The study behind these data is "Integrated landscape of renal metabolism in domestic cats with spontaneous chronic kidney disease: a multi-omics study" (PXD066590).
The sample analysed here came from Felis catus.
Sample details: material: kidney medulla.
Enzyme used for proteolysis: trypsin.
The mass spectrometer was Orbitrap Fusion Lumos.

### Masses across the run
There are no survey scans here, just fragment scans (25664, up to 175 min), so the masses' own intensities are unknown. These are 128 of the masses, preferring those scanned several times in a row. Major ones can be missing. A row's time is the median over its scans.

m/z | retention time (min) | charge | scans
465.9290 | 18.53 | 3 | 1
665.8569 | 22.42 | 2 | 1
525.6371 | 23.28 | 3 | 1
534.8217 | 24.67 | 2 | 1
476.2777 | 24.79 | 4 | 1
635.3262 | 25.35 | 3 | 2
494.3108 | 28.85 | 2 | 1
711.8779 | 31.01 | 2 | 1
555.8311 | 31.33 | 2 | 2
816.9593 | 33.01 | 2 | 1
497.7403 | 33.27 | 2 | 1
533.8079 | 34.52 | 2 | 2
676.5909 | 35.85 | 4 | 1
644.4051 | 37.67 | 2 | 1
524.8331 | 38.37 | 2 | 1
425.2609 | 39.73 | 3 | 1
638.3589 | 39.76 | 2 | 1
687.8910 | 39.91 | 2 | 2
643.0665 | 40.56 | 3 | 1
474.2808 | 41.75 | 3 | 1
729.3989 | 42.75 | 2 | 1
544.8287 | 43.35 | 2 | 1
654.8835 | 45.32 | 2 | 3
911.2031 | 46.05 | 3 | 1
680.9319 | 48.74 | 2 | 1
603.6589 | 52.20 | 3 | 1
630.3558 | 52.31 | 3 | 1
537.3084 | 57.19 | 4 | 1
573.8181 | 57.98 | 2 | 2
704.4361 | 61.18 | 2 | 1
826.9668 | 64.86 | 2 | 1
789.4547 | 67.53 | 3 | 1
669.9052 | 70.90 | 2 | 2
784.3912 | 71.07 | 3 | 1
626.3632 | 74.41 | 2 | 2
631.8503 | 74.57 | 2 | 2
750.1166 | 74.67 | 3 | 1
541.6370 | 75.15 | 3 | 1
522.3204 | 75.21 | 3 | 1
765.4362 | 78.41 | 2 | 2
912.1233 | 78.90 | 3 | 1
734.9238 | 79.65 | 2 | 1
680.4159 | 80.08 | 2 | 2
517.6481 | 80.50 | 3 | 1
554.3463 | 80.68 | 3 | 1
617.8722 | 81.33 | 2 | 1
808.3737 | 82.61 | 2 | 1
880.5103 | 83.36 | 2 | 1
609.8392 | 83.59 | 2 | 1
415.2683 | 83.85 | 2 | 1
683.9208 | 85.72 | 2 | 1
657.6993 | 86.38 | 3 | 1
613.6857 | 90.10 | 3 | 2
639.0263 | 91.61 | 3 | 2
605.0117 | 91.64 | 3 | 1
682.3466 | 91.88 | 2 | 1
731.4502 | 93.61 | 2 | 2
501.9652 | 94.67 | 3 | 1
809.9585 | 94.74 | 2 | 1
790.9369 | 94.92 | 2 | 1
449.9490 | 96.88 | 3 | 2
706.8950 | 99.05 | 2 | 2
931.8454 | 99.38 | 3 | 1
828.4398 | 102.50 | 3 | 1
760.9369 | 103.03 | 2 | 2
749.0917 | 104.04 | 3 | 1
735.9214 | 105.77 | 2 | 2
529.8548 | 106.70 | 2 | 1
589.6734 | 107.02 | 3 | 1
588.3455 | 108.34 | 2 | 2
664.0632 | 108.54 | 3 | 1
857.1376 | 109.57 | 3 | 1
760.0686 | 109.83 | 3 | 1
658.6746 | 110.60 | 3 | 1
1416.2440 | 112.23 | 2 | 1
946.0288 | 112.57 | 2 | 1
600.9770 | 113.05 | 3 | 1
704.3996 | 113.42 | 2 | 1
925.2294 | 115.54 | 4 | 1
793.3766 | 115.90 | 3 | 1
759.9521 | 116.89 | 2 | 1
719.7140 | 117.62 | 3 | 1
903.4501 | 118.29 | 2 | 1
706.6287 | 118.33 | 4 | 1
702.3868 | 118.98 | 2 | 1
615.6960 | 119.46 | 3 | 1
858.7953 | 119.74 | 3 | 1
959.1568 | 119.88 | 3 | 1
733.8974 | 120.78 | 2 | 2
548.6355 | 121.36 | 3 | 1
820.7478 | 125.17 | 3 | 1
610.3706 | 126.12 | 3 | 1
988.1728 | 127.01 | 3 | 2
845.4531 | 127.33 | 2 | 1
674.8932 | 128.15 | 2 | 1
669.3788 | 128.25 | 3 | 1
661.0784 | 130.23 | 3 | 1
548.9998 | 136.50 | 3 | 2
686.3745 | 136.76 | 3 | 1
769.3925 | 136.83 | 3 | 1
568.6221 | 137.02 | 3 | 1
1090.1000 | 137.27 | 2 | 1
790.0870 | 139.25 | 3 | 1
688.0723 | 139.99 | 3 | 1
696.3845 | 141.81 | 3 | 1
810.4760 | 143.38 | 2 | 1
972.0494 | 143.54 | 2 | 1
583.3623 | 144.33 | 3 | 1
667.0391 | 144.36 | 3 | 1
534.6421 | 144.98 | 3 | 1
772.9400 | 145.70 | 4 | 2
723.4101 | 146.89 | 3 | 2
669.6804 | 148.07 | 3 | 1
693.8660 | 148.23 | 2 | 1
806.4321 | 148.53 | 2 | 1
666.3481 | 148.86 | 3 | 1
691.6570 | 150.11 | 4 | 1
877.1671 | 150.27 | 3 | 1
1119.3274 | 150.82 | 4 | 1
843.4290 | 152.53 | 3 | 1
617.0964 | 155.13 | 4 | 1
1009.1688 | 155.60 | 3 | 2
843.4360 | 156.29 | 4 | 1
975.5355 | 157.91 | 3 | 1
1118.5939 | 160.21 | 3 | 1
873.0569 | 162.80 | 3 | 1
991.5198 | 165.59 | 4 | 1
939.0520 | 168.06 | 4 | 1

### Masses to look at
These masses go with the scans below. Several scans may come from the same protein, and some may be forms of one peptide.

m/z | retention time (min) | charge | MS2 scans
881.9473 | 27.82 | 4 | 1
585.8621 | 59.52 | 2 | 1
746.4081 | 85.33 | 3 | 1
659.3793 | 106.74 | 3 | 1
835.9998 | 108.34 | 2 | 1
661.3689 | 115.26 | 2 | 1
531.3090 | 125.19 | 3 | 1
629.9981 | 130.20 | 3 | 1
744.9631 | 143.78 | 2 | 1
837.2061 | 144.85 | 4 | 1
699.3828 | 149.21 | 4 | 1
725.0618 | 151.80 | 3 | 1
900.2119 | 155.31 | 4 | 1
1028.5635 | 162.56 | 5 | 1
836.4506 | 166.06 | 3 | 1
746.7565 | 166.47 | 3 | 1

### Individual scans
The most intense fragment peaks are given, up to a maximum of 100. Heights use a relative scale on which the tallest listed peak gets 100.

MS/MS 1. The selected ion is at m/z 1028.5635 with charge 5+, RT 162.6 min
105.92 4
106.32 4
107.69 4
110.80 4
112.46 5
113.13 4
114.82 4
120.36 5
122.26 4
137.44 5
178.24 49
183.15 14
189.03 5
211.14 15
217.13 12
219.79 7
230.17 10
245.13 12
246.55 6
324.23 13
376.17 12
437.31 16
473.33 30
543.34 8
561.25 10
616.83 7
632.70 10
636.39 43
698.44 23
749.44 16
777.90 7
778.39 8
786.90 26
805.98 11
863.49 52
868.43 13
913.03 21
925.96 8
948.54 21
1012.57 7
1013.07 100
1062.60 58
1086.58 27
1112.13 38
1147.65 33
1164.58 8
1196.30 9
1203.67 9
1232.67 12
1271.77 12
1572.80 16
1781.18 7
Peak annotations: 473.33 is y2 +PK(+229.16); 698.44 is y4 +PQ; 1232.67 is y9; 616.83 is y9^2+; 1572.80 is y12 +PQD; 786.90 is y12^2+; 868.43 is y13^2+ +Y; 1086.58 is y17^2+; 1271.77 is b7; 636.39 is b7^2+; 749.44 is b9^2+ +PE; 805.98 is b10^2+ +L; 863.49 is b11^2+ +D; 913.03 is b12^2+ +V; 948.54 is b13^2+ +A; 1013.07 is b14^2+ +E; 1062.60 is b15^2+ +V; 1112.13 is b16^2+ +V; 1147.65 is b17^2+ +A; 777.90 is y12-H2O^2+; 778.39 is y12-NH3^2+; 183.15 is int(IP-CO); 211.14 is int(IP); 217.13 is int(PF-CO); 245.13 is int(PF); 324.23 is int(IPL); 376.17 is int(PFM); 437.31 is int(IPLL); 561.25 is int(PFMAN); 230.17 is cleaved tag
Candidates:
* (+229.16)-QLESNK(+229.16)IPELDVAEVVAPFMANIPLLLYPQDGPHNEPQPK(+229.16) | 0.90
From: Prosaposin (PSAP, A0ABI7YHN0)

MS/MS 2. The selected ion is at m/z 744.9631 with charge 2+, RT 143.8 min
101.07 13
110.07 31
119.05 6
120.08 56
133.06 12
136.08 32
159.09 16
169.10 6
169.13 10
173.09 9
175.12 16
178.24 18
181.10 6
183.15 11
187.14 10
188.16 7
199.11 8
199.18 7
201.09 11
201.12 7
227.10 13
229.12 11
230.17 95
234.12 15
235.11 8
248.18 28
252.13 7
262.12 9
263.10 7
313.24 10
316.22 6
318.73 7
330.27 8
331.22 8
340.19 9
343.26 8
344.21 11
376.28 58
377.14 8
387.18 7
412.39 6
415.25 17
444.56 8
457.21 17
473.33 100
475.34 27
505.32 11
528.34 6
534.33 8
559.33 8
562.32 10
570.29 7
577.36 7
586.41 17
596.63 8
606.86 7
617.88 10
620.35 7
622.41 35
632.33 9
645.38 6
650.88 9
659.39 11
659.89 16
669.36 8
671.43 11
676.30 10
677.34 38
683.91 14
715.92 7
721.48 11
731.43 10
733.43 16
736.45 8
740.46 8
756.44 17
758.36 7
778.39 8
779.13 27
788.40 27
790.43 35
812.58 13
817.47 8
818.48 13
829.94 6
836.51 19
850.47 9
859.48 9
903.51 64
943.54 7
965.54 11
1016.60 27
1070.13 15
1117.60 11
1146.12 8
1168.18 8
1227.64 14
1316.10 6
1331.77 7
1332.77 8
Peak annotations: 376.28 is y1 +K(+229.16); 473.33 is y2 +P; 586.41 is y3 +L; 812.58 is y5 +LL; 344.21 is b1 +(+229.16)-N; 415.25 is b2 +A; 562.32 is b3 +F; 677.34 is b4 +D; 790.43 is b5 +L; 903.51 is b6 +L; 1016.60 is b7 +L; 316.22 is a1; 534.33 is a3; 736.45 is parent-NH3^2+; 120.08 is Imm-F; 230.17 is cleaved tag
Candidates:
* (+229.16)-NAFDLLLPK(+229.16) | 0.99
From: Adenylosuccinate lyase (ADSL, A0ABI8ADP7)

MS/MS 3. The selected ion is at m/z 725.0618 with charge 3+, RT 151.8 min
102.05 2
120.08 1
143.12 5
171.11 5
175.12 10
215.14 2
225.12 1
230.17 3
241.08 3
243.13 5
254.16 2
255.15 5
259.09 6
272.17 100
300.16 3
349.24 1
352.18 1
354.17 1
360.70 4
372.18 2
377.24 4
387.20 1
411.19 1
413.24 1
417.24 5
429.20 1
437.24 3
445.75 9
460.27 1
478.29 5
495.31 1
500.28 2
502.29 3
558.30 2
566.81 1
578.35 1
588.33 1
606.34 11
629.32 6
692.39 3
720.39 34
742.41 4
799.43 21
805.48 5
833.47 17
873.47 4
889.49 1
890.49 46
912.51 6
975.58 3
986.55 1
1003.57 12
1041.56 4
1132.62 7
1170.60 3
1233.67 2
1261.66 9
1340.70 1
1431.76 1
Peak annotations: 175.12 is y1 +R; 272.17 is y2 +P; 387.20 is y3 +D; 500.28 is y4 +L; 629.32 is y5 +E; 742.41 is y6 +I; 799.43 is y7 +G; 912.51 is y8 +L; 1041.56 is y9 +E; 1170.60 is y10 +E; 1340.70 is y12 +GL; 377.24 is b1 +(+229.16)-F; 478.29 is b2 +T; 606.34 is b3 +Q; 720.39 is b4 +N; 833.47 is b5 +L; 890.49 is b6 +G; 1003.57 is b7 +L; 1132.62 is b8 +E; 1261.66 is b9 +E; 1431.76 is b11 +LG; 254.16 is y2-H2O; 255.15 is y2-NH3; 460.27 is b2-H2O; 588.33 is b3-H2O; 873.47 is b6-NH3; 986.55 is b7-NH3; 349.24 is a1; 578.35 is a3; 692.39 is a4; 805.48 is a5; 975.58 is a7; 1233.67 is a9; 143.12 is int(LG-CO); 171.11 is int(LG); 215.14 is int(LE-CO); 225.12 is int(LE-H2O); 241.08 is int(EE-H2O); 243.13 is int(LE); 259.09 is int(EE); 300.16 is int(GLE); 354.17 is int(LEE-H2O); 372.18 is int(LEE); 413.24 is int(LGLE); 429.20 is int(GLEE); 102.05 is Imm-E; 120.08 is Imm-F; 230.17 is cleaved tag
Candidates:
* (+229.16)-FTQNLGLEELGIELDPR | 0.99
From: Dihydrolipoyl dehydrogenase (DLD, A0ABI7X6D9)

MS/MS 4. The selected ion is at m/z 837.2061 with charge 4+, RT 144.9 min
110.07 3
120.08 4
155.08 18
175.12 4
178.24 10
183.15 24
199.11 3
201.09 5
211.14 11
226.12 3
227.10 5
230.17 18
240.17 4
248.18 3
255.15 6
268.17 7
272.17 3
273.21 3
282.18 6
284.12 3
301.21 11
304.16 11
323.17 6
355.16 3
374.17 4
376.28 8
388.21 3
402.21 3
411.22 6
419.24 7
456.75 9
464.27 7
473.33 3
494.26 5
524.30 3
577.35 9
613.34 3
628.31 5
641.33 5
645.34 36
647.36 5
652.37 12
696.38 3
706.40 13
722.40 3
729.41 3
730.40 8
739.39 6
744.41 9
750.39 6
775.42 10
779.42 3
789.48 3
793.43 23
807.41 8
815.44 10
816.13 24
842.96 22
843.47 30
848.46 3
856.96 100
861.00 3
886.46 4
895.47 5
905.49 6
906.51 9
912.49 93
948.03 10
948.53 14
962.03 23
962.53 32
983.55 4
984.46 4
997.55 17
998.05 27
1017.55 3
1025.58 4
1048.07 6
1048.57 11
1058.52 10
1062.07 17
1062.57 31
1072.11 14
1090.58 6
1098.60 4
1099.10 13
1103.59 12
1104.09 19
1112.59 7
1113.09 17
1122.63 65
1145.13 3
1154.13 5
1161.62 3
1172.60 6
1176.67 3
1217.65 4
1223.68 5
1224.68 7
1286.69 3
Peak annotations: 175.12 is y1 +R; 272.17 is y2 +P; 419.24 is y3 +F; 645.34 is y5 +PE; 323.17 is y5^2+; 815.44 is y7 +GL; 912.49 is y8 +P; 456.75 is y8^2+; 1025.58 is y9 +I; 1122.63 is y10 +P; 1223.68 is y11 +T; 301.21 is b1 +(+229.16)-A; 464.27 is b2 +Y; 577.35 is b3 +L; 706.40 is b4 +E; 793.43 is b5 +S; 906.51 is b6 +L; 652.37 is b10^2+; 744.41 is b12^2+ +PS; 856.96 is b14^2+ +PQ; 905.49 is b15^2+ +P; 962.03 is b16^2+ +L; 997.55 is b17^2+ +A; 1062.07 is b18^2+ +E; 1112.59 is b19^2+ +T; 255.15 is y2-NH3; 402.21 is y3-NH3; 628.31 is y5-NH3; 895.47 is y8-NH3; 775.42 is b5-H2O; 1286.69 is b10-NH3; 848.46 is b14-NH3^2+; 1103.59 is b19-H2O^2+; 273.21 is a1; 155.08 is int(GP); 183.15 is int(PL-CO); 199.11 is int(TP); 201.09 is int(AE); 211.14 is int(PL); 226.12 is int(PQ); 227.10 is int(PE); 268.17 is int(LGP); 282.18 is int(PLA); 374.17 is int(PEF); 411.22 is int(PLAE); 494.26 is int(PGLPE); 641.33 is int(PGLPEF); 120.08 is Imm-F; 230.17 is cleaved tag; 962.53 is b16^2+ iso1; 998.05 is b17^2+ iso1; 1062.57 is b18^2+ iso1; 1104.09 is b19-H2O^2+ iso1; 1113.09 is b19^2+ iso1; 1224.68 is y11 iso1
Candidates:
* (+229.16)-AYLESLGPSRPSPQPLAETPIPGLPEFPR | 0.99
From: Tensin 1 (TNS1, A0ABI7Y9K7)

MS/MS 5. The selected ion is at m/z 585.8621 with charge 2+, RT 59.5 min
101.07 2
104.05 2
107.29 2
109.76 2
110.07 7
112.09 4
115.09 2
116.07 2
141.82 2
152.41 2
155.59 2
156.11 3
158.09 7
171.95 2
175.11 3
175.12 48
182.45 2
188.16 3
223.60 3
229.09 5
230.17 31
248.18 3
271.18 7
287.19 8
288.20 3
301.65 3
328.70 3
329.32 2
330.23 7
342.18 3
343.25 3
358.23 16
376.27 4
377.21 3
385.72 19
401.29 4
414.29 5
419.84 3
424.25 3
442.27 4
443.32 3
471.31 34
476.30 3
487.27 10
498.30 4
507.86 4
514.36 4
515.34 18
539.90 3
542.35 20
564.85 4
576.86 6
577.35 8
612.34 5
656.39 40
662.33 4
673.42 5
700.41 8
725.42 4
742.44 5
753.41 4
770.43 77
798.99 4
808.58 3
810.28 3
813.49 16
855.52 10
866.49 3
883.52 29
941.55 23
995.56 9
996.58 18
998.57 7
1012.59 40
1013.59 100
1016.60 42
Peak annotations: 175.12 is y1 +R; 288.20 is y2 +L; 401.29 is y3 +L; 700.41 is y6 +ANN; 813.49 is y7 +L; 287.19 is b1 +(+229.16)-G; 358.23 is b2 +A; 471.31 is b3 +L; 542.35 is b4 +A; 656.39 is b5 +N; 770.43 is b6 +N; 883.52 is b7 +L; 158.09 is y1-NH3; 271.18 is y2-NH3; 498.30 is y4-NH3; 612.34 is y5-NH3; 753.41 is b6-NH3; 866.49 is b7-NH3; 330.23 is a2; 443.32 is a3; 514.36 is a4; 742.44 is a6; 855.52 is a7; 576.86 is parent-H2O^2+; 577.35 is parent-NH3^2+; 229.09 is int(NN); 342.18 is int(NNL); 112.09 is Imm-R-NH3; 230.17 is cleaved tag
Candidates:
* (+229.16)-GALANNLLR | 0.99
From: Dipeptidase (DPEP1, A0ABI7VQ74)

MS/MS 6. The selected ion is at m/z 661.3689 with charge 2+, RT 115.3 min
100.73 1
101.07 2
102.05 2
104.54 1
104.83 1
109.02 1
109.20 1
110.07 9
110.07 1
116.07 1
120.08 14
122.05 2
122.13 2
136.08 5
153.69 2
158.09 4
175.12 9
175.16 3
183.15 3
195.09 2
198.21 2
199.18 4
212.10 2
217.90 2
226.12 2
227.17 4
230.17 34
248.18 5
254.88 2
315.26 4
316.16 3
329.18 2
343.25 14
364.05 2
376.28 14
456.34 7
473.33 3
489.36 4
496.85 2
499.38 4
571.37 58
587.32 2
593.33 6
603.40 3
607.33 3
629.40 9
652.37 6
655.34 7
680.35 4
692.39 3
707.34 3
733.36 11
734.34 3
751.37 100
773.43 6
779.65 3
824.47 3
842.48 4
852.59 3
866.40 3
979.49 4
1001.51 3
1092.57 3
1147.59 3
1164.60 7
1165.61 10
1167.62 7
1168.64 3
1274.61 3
Peak annotations: 175.12 is y1 +R; 751.37 is y7; 866.40 is y8 +D; 979.49 is y9 +L; 343.25 is b1 +(+229.16)-L; 456.34 is b2 +L; 571.37 is b3 +D; 842.48 is b6 +PSS; 158.09 is y1-NH3; 316.16 is y3-NH3; 733.36 is y7-H2O; 734.34 is y7-NH3; 824.47 is b6-H2O; 315.26 is a1; 652.37 is parent-H2O^2+; 120.08 is Imm-F; 230.17 is cleaved tag
Candidates:
* (+229.16)-LLDPSSFTGR | 0.99
From: Adenylosuccinate lyase (ADSL, A0ABI8ADP7)

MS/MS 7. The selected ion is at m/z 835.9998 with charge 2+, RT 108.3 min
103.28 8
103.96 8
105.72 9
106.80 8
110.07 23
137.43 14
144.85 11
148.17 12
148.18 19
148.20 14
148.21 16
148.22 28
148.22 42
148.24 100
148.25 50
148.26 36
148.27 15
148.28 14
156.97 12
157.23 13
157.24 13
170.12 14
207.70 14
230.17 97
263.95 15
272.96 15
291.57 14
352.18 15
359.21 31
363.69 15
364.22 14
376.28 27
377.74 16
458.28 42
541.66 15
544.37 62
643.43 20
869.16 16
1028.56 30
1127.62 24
Peak annotations: 376.28 is y1 +K(+229.16); 544.37 is y3 +PA; 643.43 is y4 +V; 359.21 is b1 +(+229.16)-E; 458.28 is b2 +V; 1028.56 is b7; 1127.62 is b8 +V; 230.17 is cleaved tag
Candidates:
* (+229.16)-EVPMQTLVPAK(+229.16) | 0.99
From: Prosaposin (PSAP, A0ABI7YHN0)

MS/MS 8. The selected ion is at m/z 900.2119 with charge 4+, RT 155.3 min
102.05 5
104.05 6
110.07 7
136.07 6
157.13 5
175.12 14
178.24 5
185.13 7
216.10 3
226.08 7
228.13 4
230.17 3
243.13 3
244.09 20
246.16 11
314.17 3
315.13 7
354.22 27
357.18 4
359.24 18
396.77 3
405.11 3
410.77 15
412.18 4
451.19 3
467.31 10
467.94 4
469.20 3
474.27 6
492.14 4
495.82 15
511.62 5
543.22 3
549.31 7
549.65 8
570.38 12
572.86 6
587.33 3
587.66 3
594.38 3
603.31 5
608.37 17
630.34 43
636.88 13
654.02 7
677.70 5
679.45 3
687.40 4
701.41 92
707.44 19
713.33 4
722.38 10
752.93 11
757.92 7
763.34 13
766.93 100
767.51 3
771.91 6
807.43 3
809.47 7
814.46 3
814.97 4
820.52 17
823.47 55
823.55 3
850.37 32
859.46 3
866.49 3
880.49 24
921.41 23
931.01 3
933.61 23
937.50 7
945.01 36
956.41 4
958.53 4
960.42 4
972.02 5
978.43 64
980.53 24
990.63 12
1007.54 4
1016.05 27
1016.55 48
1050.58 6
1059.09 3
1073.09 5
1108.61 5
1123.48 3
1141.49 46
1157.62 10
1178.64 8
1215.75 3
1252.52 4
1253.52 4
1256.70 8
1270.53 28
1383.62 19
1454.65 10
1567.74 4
Peak annotations: 175.12 is y1 +R; 246.16 is y2 +A; 359.24 is y3 +I; 474.27 is y4 +D; 603.31 is y5 +E; 763.34 is y6 +C(+57.02); 850.37 is y7 +S; 921.41 is y8 +A; 978.43 is y9 +G; 1141.49 is y10 +Y; 1270.53 is y11 +E; 1383.62 is y12 +L; 1454.65 is y13 +A; 1567.74 is y14 +L; 570.38 is b4; 707.44 is b5 +H; 354.22 is b5^2+; 820.52 is b6 +I; 410.77 is b6^2+; 933.61 is b7 +L; 467.31 is b7^2+; 990.63 is b8 +G; 495.82 is b8^2+; 572.86 is b10^2+ +PG; 1215.75 is b11 +A; 608.37 is b11^2+; 636.88 is b12^2+ +G; 701.41 is b13^2+ +E; 766.93 is b14^2+ +M; 823.47 is b15^2+ +I; 880.49 is b16^2+ +N; 945.01 is b17^2+ +E; 980.53 is b18^2+ +A; 1016.05 is b19^2+ +A; 960.42 is y9-H2O; 1123.48 is y10-H2O; 1252.52 is y11-H2O; 757.92 is b14-H2O^2+; 814.46 is b15-H2O^2+; 972.02 is b18-NH3^2+; 1007.54 is b19-NH3^2+; 679.45 is a5; 157.13 is int(AL-CO); 185.13 is int(AL); 216.10 is int(GAS); 226.08 is int(NE-H2O); 228.13 is int(IN); 243.13 is int(LE); 244.09 is int(NE); 314.17 is int(ALE); 315.13 is int(NEA); 357.18 is int(INE); 405.11 is int(C(+57.02)ED); 412.18 is int(PGAGE); 492.14 is int(SC(+57.02)ED); 543.22 is int(PGAGEM); 102.05 is Imm-E; 104.05 is Imm-M; 110.07 is Imm-H; 136.07 is Imm-Y; 230.17 is cleaved tag; 814.97 is b15-H2O^2+ iso1; 1016.55 is b19^2+ iso1; 1253.52 is y11-H2O iso1
Candidates:
* (+229.16)-VLGAHILGPGAGEMINEAALALEYGASC(+57.02)EDIAR | 0.99
From: Dihydrolipoyl dehydrogenase (DLD, A0ABI7X6D9)

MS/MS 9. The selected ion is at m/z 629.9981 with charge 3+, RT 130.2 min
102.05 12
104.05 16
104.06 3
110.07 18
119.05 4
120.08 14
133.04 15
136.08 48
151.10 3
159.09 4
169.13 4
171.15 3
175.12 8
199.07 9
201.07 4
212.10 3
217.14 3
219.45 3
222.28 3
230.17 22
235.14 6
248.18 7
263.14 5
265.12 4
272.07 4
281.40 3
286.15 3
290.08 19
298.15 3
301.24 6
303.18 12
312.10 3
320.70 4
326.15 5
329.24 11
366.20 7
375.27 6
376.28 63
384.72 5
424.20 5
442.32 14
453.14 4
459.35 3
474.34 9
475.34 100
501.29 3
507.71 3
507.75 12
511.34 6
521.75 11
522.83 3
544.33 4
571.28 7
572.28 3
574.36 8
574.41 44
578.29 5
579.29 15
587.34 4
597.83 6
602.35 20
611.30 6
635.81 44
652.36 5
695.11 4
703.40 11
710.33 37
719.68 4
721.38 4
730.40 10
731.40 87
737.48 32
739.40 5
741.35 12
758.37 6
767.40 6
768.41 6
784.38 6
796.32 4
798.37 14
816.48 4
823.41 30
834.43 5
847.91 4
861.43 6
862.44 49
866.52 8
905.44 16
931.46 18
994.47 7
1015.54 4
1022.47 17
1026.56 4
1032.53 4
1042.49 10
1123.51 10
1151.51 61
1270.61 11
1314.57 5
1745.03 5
Peak annotations: 376.28 is y1 +K(+229.16); 475.34 is y2 +V; 574.41 is y3 +V; 737.48 is y4 +Y; 866.52 is y5 +E; 1026.56 is y6 +C(+57.02); 329.24 is b1 +(+229.16)-V; 442.32 is b2 +L; 602.35 is b3 +C(+57.02); 731.40 is b4 +E; 862.44 is b5 +M; 1022.47 is b6 +C(+57.02); 1151.51 is b7 +E; 1314.57 is b8 +Y; 301.24 is a1; 574.36 is a3; 703.40 is a4; 994.47 is a6; 1123.51 is a7; 235.14 is int(YV-CO); 263.14 is int(YV); 272.07 is int(C(+57.02)E-H2O); 290.08 is int(C(+57.02)E); 453.14 is int(C(+57.02)EY); 102.05 is Imm-E; 104.05 is Imm-M; 133.04 is Imm-C(cam); 136.08 is Imm-Y; 230.17 is cleaved tag
Candidates:
* (+229.16)-VLC(+57.02)EMC(+57.02)EYVVK(+229.16) | 0.99
From: Prosaposin (PSAP, A0ABI7YHN0)

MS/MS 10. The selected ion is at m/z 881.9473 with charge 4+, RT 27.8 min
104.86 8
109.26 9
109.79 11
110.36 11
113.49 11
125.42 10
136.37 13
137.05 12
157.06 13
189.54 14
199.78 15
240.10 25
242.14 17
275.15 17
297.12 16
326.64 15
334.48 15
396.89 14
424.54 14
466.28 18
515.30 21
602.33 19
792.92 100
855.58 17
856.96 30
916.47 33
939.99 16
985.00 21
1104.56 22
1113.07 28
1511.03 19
Peak annotations: 466.28 is y4; 792.92 is y13^2+; 856.96 is y14^2+ +Q; 985.00 is y16^2+ +QQ; 1113.07 is y18^2+ +QQ; 515.30 is b3 +(+229.16)-GLN(+0.98); 602.33 is b4 +S; 916.47 is b6 +WQ; 1104.56 is y18-NH3^2+
Candidates:
* (+229.16)-GLN(+0.98)SWQQQQQQQQQPQQQQQQPRPPPR | 0.85
From: Tensin 1 (TNS1, A0ABI7Y9K7)

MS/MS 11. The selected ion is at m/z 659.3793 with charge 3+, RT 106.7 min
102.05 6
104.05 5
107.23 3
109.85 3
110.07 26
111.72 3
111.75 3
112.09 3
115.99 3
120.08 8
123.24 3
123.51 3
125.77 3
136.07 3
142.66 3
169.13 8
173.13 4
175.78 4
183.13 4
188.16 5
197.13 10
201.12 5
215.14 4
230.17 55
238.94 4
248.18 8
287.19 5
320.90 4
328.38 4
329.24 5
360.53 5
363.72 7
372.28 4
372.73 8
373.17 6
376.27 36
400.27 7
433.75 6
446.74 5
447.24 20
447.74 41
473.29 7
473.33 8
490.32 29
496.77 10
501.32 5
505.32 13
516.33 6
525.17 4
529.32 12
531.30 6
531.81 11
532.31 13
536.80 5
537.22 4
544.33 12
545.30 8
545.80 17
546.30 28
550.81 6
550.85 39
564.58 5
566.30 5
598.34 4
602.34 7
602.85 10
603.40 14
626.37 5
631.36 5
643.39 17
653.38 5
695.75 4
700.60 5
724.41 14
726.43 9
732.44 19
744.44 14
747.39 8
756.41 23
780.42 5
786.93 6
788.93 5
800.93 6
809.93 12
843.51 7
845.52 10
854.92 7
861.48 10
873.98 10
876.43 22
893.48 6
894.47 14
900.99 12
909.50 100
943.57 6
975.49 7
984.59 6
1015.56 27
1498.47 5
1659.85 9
Peak annotations: 376.27 is y1 +K(+229.16); 505.32 is y2 +E; 732.44 is y4 +NL; 845.52 is y5 +L; 501.32 is y6^2+ +R; 550.85 is y7^2+ +V; 724.41 is y10^2+ +MSE; 788.93 is y11^2+ +E; 287.19 is b1 +(+229.16)-G; 400.27 is b2 +I; 529.32 is b3 +E; 747.39 is b5 +MS; 876.43 is b6 +E; 975.49 is b7 +V; 566.30 is b8^2+ +R; 800.93 is b12^2+; 372.28 is a2; 653.38 is parent-H2O^3+; 102.05 is Imm-E; 104.05 is Imm-M; 112.09 is Imm-R-NH3; 230.17 is cleaved tag
Candidates:
* (+229.16)-GIEMSEVRLNLEK(+229.16) | 0.99
From: Dihydrolipoyl dehydrogenase (DLD, A0ABI7X6D9)

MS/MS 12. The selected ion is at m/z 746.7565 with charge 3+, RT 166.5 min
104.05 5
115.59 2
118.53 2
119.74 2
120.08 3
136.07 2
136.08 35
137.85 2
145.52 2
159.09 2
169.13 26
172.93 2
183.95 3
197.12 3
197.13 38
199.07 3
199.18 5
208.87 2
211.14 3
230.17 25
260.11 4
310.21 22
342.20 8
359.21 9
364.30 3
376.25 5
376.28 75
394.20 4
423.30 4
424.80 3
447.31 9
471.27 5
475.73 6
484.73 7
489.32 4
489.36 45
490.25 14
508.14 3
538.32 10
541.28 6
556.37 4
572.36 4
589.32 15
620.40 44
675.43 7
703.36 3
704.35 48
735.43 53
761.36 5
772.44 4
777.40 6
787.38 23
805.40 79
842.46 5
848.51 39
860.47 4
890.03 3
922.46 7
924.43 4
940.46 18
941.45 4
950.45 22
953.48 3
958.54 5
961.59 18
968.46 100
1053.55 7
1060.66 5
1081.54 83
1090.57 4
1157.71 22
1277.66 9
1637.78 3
Peak annotations: 376.28 is y1 +K(+229.16); 489.36 is y2 +I; 620.40 is y3 +M; 735.43 is y4 +D; 848.51 is y5 +L; 961.59 is y6 +I; 1060.66 is y7 +V; 1157.71 is y8 +P; 359.21 is b1 +(+229.16)-E; 490.25 is b2 +M; 589.32 is b3 +V; 704.35 is b4 +D; 805.40 is b5 +T; 968.46 is b6 +Y; 1081.54 is b7 +L; 1277.66 is b9 +PV; 787.38 is b5-H2O; 950.45 is b6-H2O; 777.40 is a5; 940.46 is a6; 1053.55 is a7; 169.13 is int(PV-CO); 197.13 is int(PV); 211.14 is int(LP); 310.21 is int(LPV); 342.20 is int(ILD); 423.30 is int(LPVI); 538.32 is int(PVILD); 104.05 is Imm-M; 136.08 is Imm-Y; 230.17 is cleaved tag
Candidates:
* (+229.16)-EMVDTYLPVILDMIK(+229.16) | 0.99
From: Prosaposin (PSAP, A0ABI7YHN0)

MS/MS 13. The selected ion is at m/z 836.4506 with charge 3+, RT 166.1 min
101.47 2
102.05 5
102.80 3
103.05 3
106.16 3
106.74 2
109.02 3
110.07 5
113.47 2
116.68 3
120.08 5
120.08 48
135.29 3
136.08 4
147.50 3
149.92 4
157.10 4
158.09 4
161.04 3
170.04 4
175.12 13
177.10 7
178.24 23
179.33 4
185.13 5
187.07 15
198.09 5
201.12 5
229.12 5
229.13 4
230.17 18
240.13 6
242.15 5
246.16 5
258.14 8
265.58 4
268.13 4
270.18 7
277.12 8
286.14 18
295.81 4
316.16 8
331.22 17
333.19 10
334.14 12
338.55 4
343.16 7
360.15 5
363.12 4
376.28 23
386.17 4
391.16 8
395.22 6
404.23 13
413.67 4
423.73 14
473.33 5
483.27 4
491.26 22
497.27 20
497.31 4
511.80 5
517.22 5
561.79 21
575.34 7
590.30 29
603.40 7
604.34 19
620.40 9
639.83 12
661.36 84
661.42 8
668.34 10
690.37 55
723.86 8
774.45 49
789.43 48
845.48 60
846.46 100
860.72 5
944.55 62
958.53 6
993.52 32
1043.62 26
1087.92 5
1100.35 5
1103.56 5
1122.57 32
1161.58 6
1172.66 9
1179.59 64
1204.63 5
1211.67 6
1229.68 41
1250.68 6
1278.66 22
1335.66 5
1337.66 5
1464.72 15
Peak annotations: 175.12 is y1 +R; 246.16 is y2 +A; 333.19 is y3 +S; 404.23 is y4 +A; 491.26 is y5 +S; 604.34 is y6 +L; 661.36 is y7 +G; 774.45 is y8 +L; 845.48 is y9 +A; 944.55 is y10 +V; 1043.62 is y11 +V; 1172.66 is y12 +E; 1229.68 is y13 +G; 331.22 is b1 +(+229.16)-T; 575.34 is b3 +PF; 690.37 is b4 +D; 789.43 is b5 +V; 846.46 is b6 +G; 993.52 is b7 +F; 1122.57 is b8 +E; 1179.59 is b9 +G; 1278.66 is b10 +V; 1464.72 is b12 +GE; 158.09 is y1-NH3; 229.13 is y2-NH3; 316.16 is y3-NH3; 1211.67 is y13-H2O; 1161.58 is b9-H2O; 157.10 is int(VG); 185.13 is int(AL); 187.07 is int(EG); 201.12 is int(LS); 229.12 is int(EV); 240.13 is int(GLS-H2O); 242.15 is int(ALG); 258.14 is int(GLS); 268.13 is int(EGV-H2O); 270.18 is int(VVA); 277.12 is int(FE); 286.14 is int(EGV); 334.14 is int(GFE); 343.16 is int(EGVG); 360.15 is int(PFD); 391.16 is int(GFEG); 102.05 is Imm-E; 120.08 is Imm-F; 230.17 is cleaved tag
Candidates:
* (+229.16)-TPFDVGFEGVGEVVALGLSASAR | 0.99
From: Enoyl reductase (ER) domain-containing protein (ZADH2, A0ABI7X6C7)

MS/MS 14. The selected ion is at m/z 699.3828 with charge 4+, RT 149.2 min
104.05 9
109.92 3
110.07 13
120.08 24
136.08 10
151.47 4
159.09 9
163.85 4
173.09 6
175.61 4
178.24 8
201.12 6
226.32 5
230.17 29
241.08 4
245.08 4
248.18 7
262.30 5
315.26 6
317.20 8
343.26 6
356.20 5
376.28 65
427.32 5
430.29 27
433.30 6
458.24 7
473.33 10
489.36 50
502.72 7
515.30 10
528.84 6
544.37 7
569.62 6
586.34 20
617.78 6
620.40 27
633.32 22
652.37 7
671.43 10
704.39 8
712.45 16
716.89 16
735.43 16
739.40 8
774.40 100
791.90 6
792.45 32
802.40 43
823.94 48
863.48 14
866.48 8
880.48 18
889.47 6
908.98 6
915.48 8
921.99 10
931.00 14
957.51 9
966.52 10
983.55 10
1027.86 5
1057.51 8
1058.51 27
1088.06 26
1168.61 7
Peak annotations: 376.28 is y1 +K(+229.16); 489.36 is y2 +L; 620.40 is y3 +M; 735.43 is y4 +D; 792.45 is y5 +G; 863.48 is y6 +A; 317.20 is b1 +(+229.16)-S; 430.29 is b2 +L; 802.40 is b5 +PC(+57.02)D; 915.48 is b6 +I; 716.89 is b8^2+ +C(+57.02)K(+229.16); 774.40 is b9^2+ +D; 823.94 is b10^2+ +V; 880.48 is b11^2+ +I; 931.00 is b12^2+ +T; 966.52 is b13^2+ +A; 1088.06 is b16^2+ +AGD; 921.99 is b12-H2O^2+; 957.51 is b13-H2O^2+; 173.09 is int(TA); 633.32 is int(C(+57.02)K(+229.16)D); 104.05 is Imm-M; 230.17 is cleaved tag
Candidates:
* (+229.16)-SLPC(+57.02)DIC(+57.02)K(+229.16)DVITAAGDMLK(+229.16) | 0.99
From: Prosaposin (PSAP, A0ABI7YHN0)

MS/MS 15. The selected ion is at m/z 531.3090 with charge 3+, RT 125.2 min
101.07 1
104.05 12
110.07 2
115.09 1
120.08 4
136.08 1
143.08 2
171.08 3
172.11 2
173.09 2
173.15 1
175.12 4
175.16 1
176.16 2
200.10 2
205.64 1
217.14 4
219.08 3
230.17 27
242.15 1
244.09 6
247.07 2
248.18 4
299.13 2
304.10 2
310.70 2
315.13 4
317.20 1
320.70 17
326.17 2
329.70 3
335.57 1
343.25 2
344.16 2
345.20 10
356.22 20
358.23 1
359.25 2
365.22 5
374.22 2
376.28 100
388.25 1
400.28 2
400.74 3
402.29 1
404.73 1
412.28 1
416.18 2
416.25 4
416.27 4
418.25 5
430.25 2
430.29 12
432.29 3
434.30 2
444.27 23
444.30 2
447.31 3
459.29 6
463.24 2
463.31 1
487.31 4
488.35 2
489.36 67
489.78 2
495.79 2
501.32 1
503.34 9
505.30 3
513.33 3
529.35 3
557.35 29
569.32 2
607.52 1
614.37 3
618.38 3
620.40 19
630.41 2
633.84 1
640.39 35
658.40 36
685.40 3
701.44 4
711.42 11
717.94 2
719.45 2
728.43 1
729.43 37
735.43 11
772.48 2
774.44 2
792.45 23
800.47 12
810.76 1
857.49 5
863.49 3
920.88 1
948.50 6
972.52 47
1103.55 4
Compared with scan 14, this peptide measures about 1202.60 Da lighter. Recurring here: scan 14's y1, y2, y3, y4, y5 and y6.
Peak annotations: 376.28 is y1 +K(+229.16); 489.36 is y2 +L; 620.40 is y3 +M; 310.70 is y3^2+; 735.43 is y4 +D; 792.45 is y5 +G; 863.49 is y6 +A; 345.20 is b1 +(+229.16)-D; 444.27 is b2 +V; 557.35 is b3 +I; 658.40 is b4 +T; 729.43 is b5 +A; 800.47 is b6 +A; 857.49 is b7 +G; 972.52 is b8 +D; 1103.55 is b9 +M; 359.25 is y1-NH3; 774.44 is y5-H2O; 640.39 is b4-H2O; 711.42 is b5-H2O; 317.20 is a1; 416.27 is a2; 529.35 is a3; 630.41 is a4; 701.44 is a5; 772.48 is a6; 115.09 is int(AA-CO); 143.08 is int(AA); 173.09 is int(TA); 200.10 is int(AAG); 219.08 is int(DM-CO); 244.09 is int(AGD); 247.07 is int(DM); 304.10 is int(GDM); 315.13 is int(AAGD); 104.05 is Imm-M; 230.17 is cleaved tag
Candidates:
* (+229.16)-DVITAAGDMLK(+229.16) | 0.99
From: Prosaposin (PSAP, A0ABI7YHN0)

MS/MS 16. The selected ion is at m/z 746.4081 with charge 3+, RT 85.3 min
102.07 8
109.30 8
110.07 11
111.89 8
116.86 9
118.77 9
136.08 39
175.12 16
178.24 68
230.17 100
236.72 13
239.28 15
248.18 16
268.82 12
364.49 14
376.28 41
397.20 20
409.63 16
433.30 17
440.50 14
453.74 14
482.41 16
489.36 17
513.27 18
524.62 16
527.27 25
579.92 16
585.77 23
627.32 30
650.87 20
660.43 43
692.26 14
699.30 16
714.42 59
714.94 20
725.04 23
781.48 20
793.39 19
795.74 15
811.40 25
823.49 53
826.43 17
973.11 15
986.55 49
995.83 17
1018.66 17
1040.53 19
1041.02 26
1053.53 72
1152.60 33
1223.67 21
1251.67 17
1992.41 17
Peak annotations: 660.43 is y4; 823.49 is y5 +Y; 986.55 is y6 +Y; 627.32 is b5; 811.40 is b7 +PS; 1053.53 is b9 +IE; 527.27 is b9^2+; 1152.60 is b10 +V; 1251.67 is b11 +V; 793.39 is b7-H2O; 397.20 is b7-H2O^2+; 453.74 is b8-H2O^2+; 1223.67 is a11; 136.08 is Imm-Y; 230.17 is cleaved tag
Candidates:
* VREQNPSIEVVYYNK(+229.16)GL | 0.98
From: Sidoreflexin (SFXN3, A0ABI7WZG2)

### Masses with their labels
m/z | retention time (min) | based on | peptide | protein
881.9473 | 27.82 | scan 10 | (+229.16)-GLN(+0.98)SWQQQQQQQQQPQQQQQQPRPPPR | TNS1
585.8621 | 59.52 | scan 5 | (+229.16)-GALANNLLR | DPEP1
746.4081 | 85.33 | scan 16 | VREQNPSIEVVYYNK(+229.16)GL | SFXN3
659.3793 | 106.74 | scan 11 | (+229.16)-GIEMSEVRLNLEK(+229.16) | DLD
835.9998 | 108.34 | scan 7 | (+229.16)-EVPMQTLVPAK(+229.16) | PSAP
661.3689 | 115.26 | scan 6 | (+229.16)-LLDPSSFTGR | ADSL
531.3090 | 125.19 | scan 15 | (+229.16)-DVITAAGDMLK(+229.16) | PSAP
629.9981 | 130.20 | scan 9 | (+229.16)-VLC(+57.02)EMC(+57.02)EYVVK(+229.16) | PSAP
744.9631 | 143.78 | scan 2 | (+229.16)-NAFDLLLPK(+229.16) | ADSL
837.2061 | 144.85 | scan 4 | (+229.16)-AYLESLGPSRPSPQPLAETPIPGLPEFPR | TNS1
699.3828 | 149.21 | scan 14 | (+229.16)-SLPC(+57.02)DIC(+57.02)K(+229.16)DVITAAGDMLK(+229.16) | PSAP
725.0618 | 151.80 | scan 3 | (+229.16)-FTQNLGLEELGIELDPR | DLD
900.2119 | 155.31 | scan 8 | (+229.16)-VLGAHILGPGAGEMINEAALALEYGASC(+57.02)EDIAR | DLD
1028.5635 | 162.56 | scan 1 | (+229.16)-QLESNK(+229.16)IPELDVAEVVAPFMANIPLLLYPQDGPHNEPQPK(+229.16) | PSAP
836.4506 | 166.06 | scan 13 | (+229.16)-TPFDVGFEGVGEVVALGLSASAR | ZADH2
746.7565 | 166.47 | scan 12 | (+229.16)-EMVDTYLPVILDMIK(+229.16) | PSAP

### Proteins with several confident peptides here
- Scans 1, 7, 9, 12, 14 and 15: 6 peptides of Prosaposin (PSAP, A0ABI7YHN0). These scans cover residues 107-125, 155-169, 200-239, 323-333 and 360-370 of its 571 residues.
- Scans 2 and 6: 2 peptides of Adenylosuccinate lyase (ADSL, A0ABI8ADP7). These scans cover residues 132-140 and 449-458 of its 490 residues.
- Scans 3, 8 and 11: 3 peptides of Dihydrolipoyl dehydrogenase (DLD, A0ABI7X6D9). These scans cover residues 110-122, 318-334 and 450-482 of its 509 residues.
- Scans 4 and 10: 2 peptides of Tensin 1 (TNS1, A0ABI7Y9K7). These scans cover residues 792-818 and 823-851 of its 1901 residues.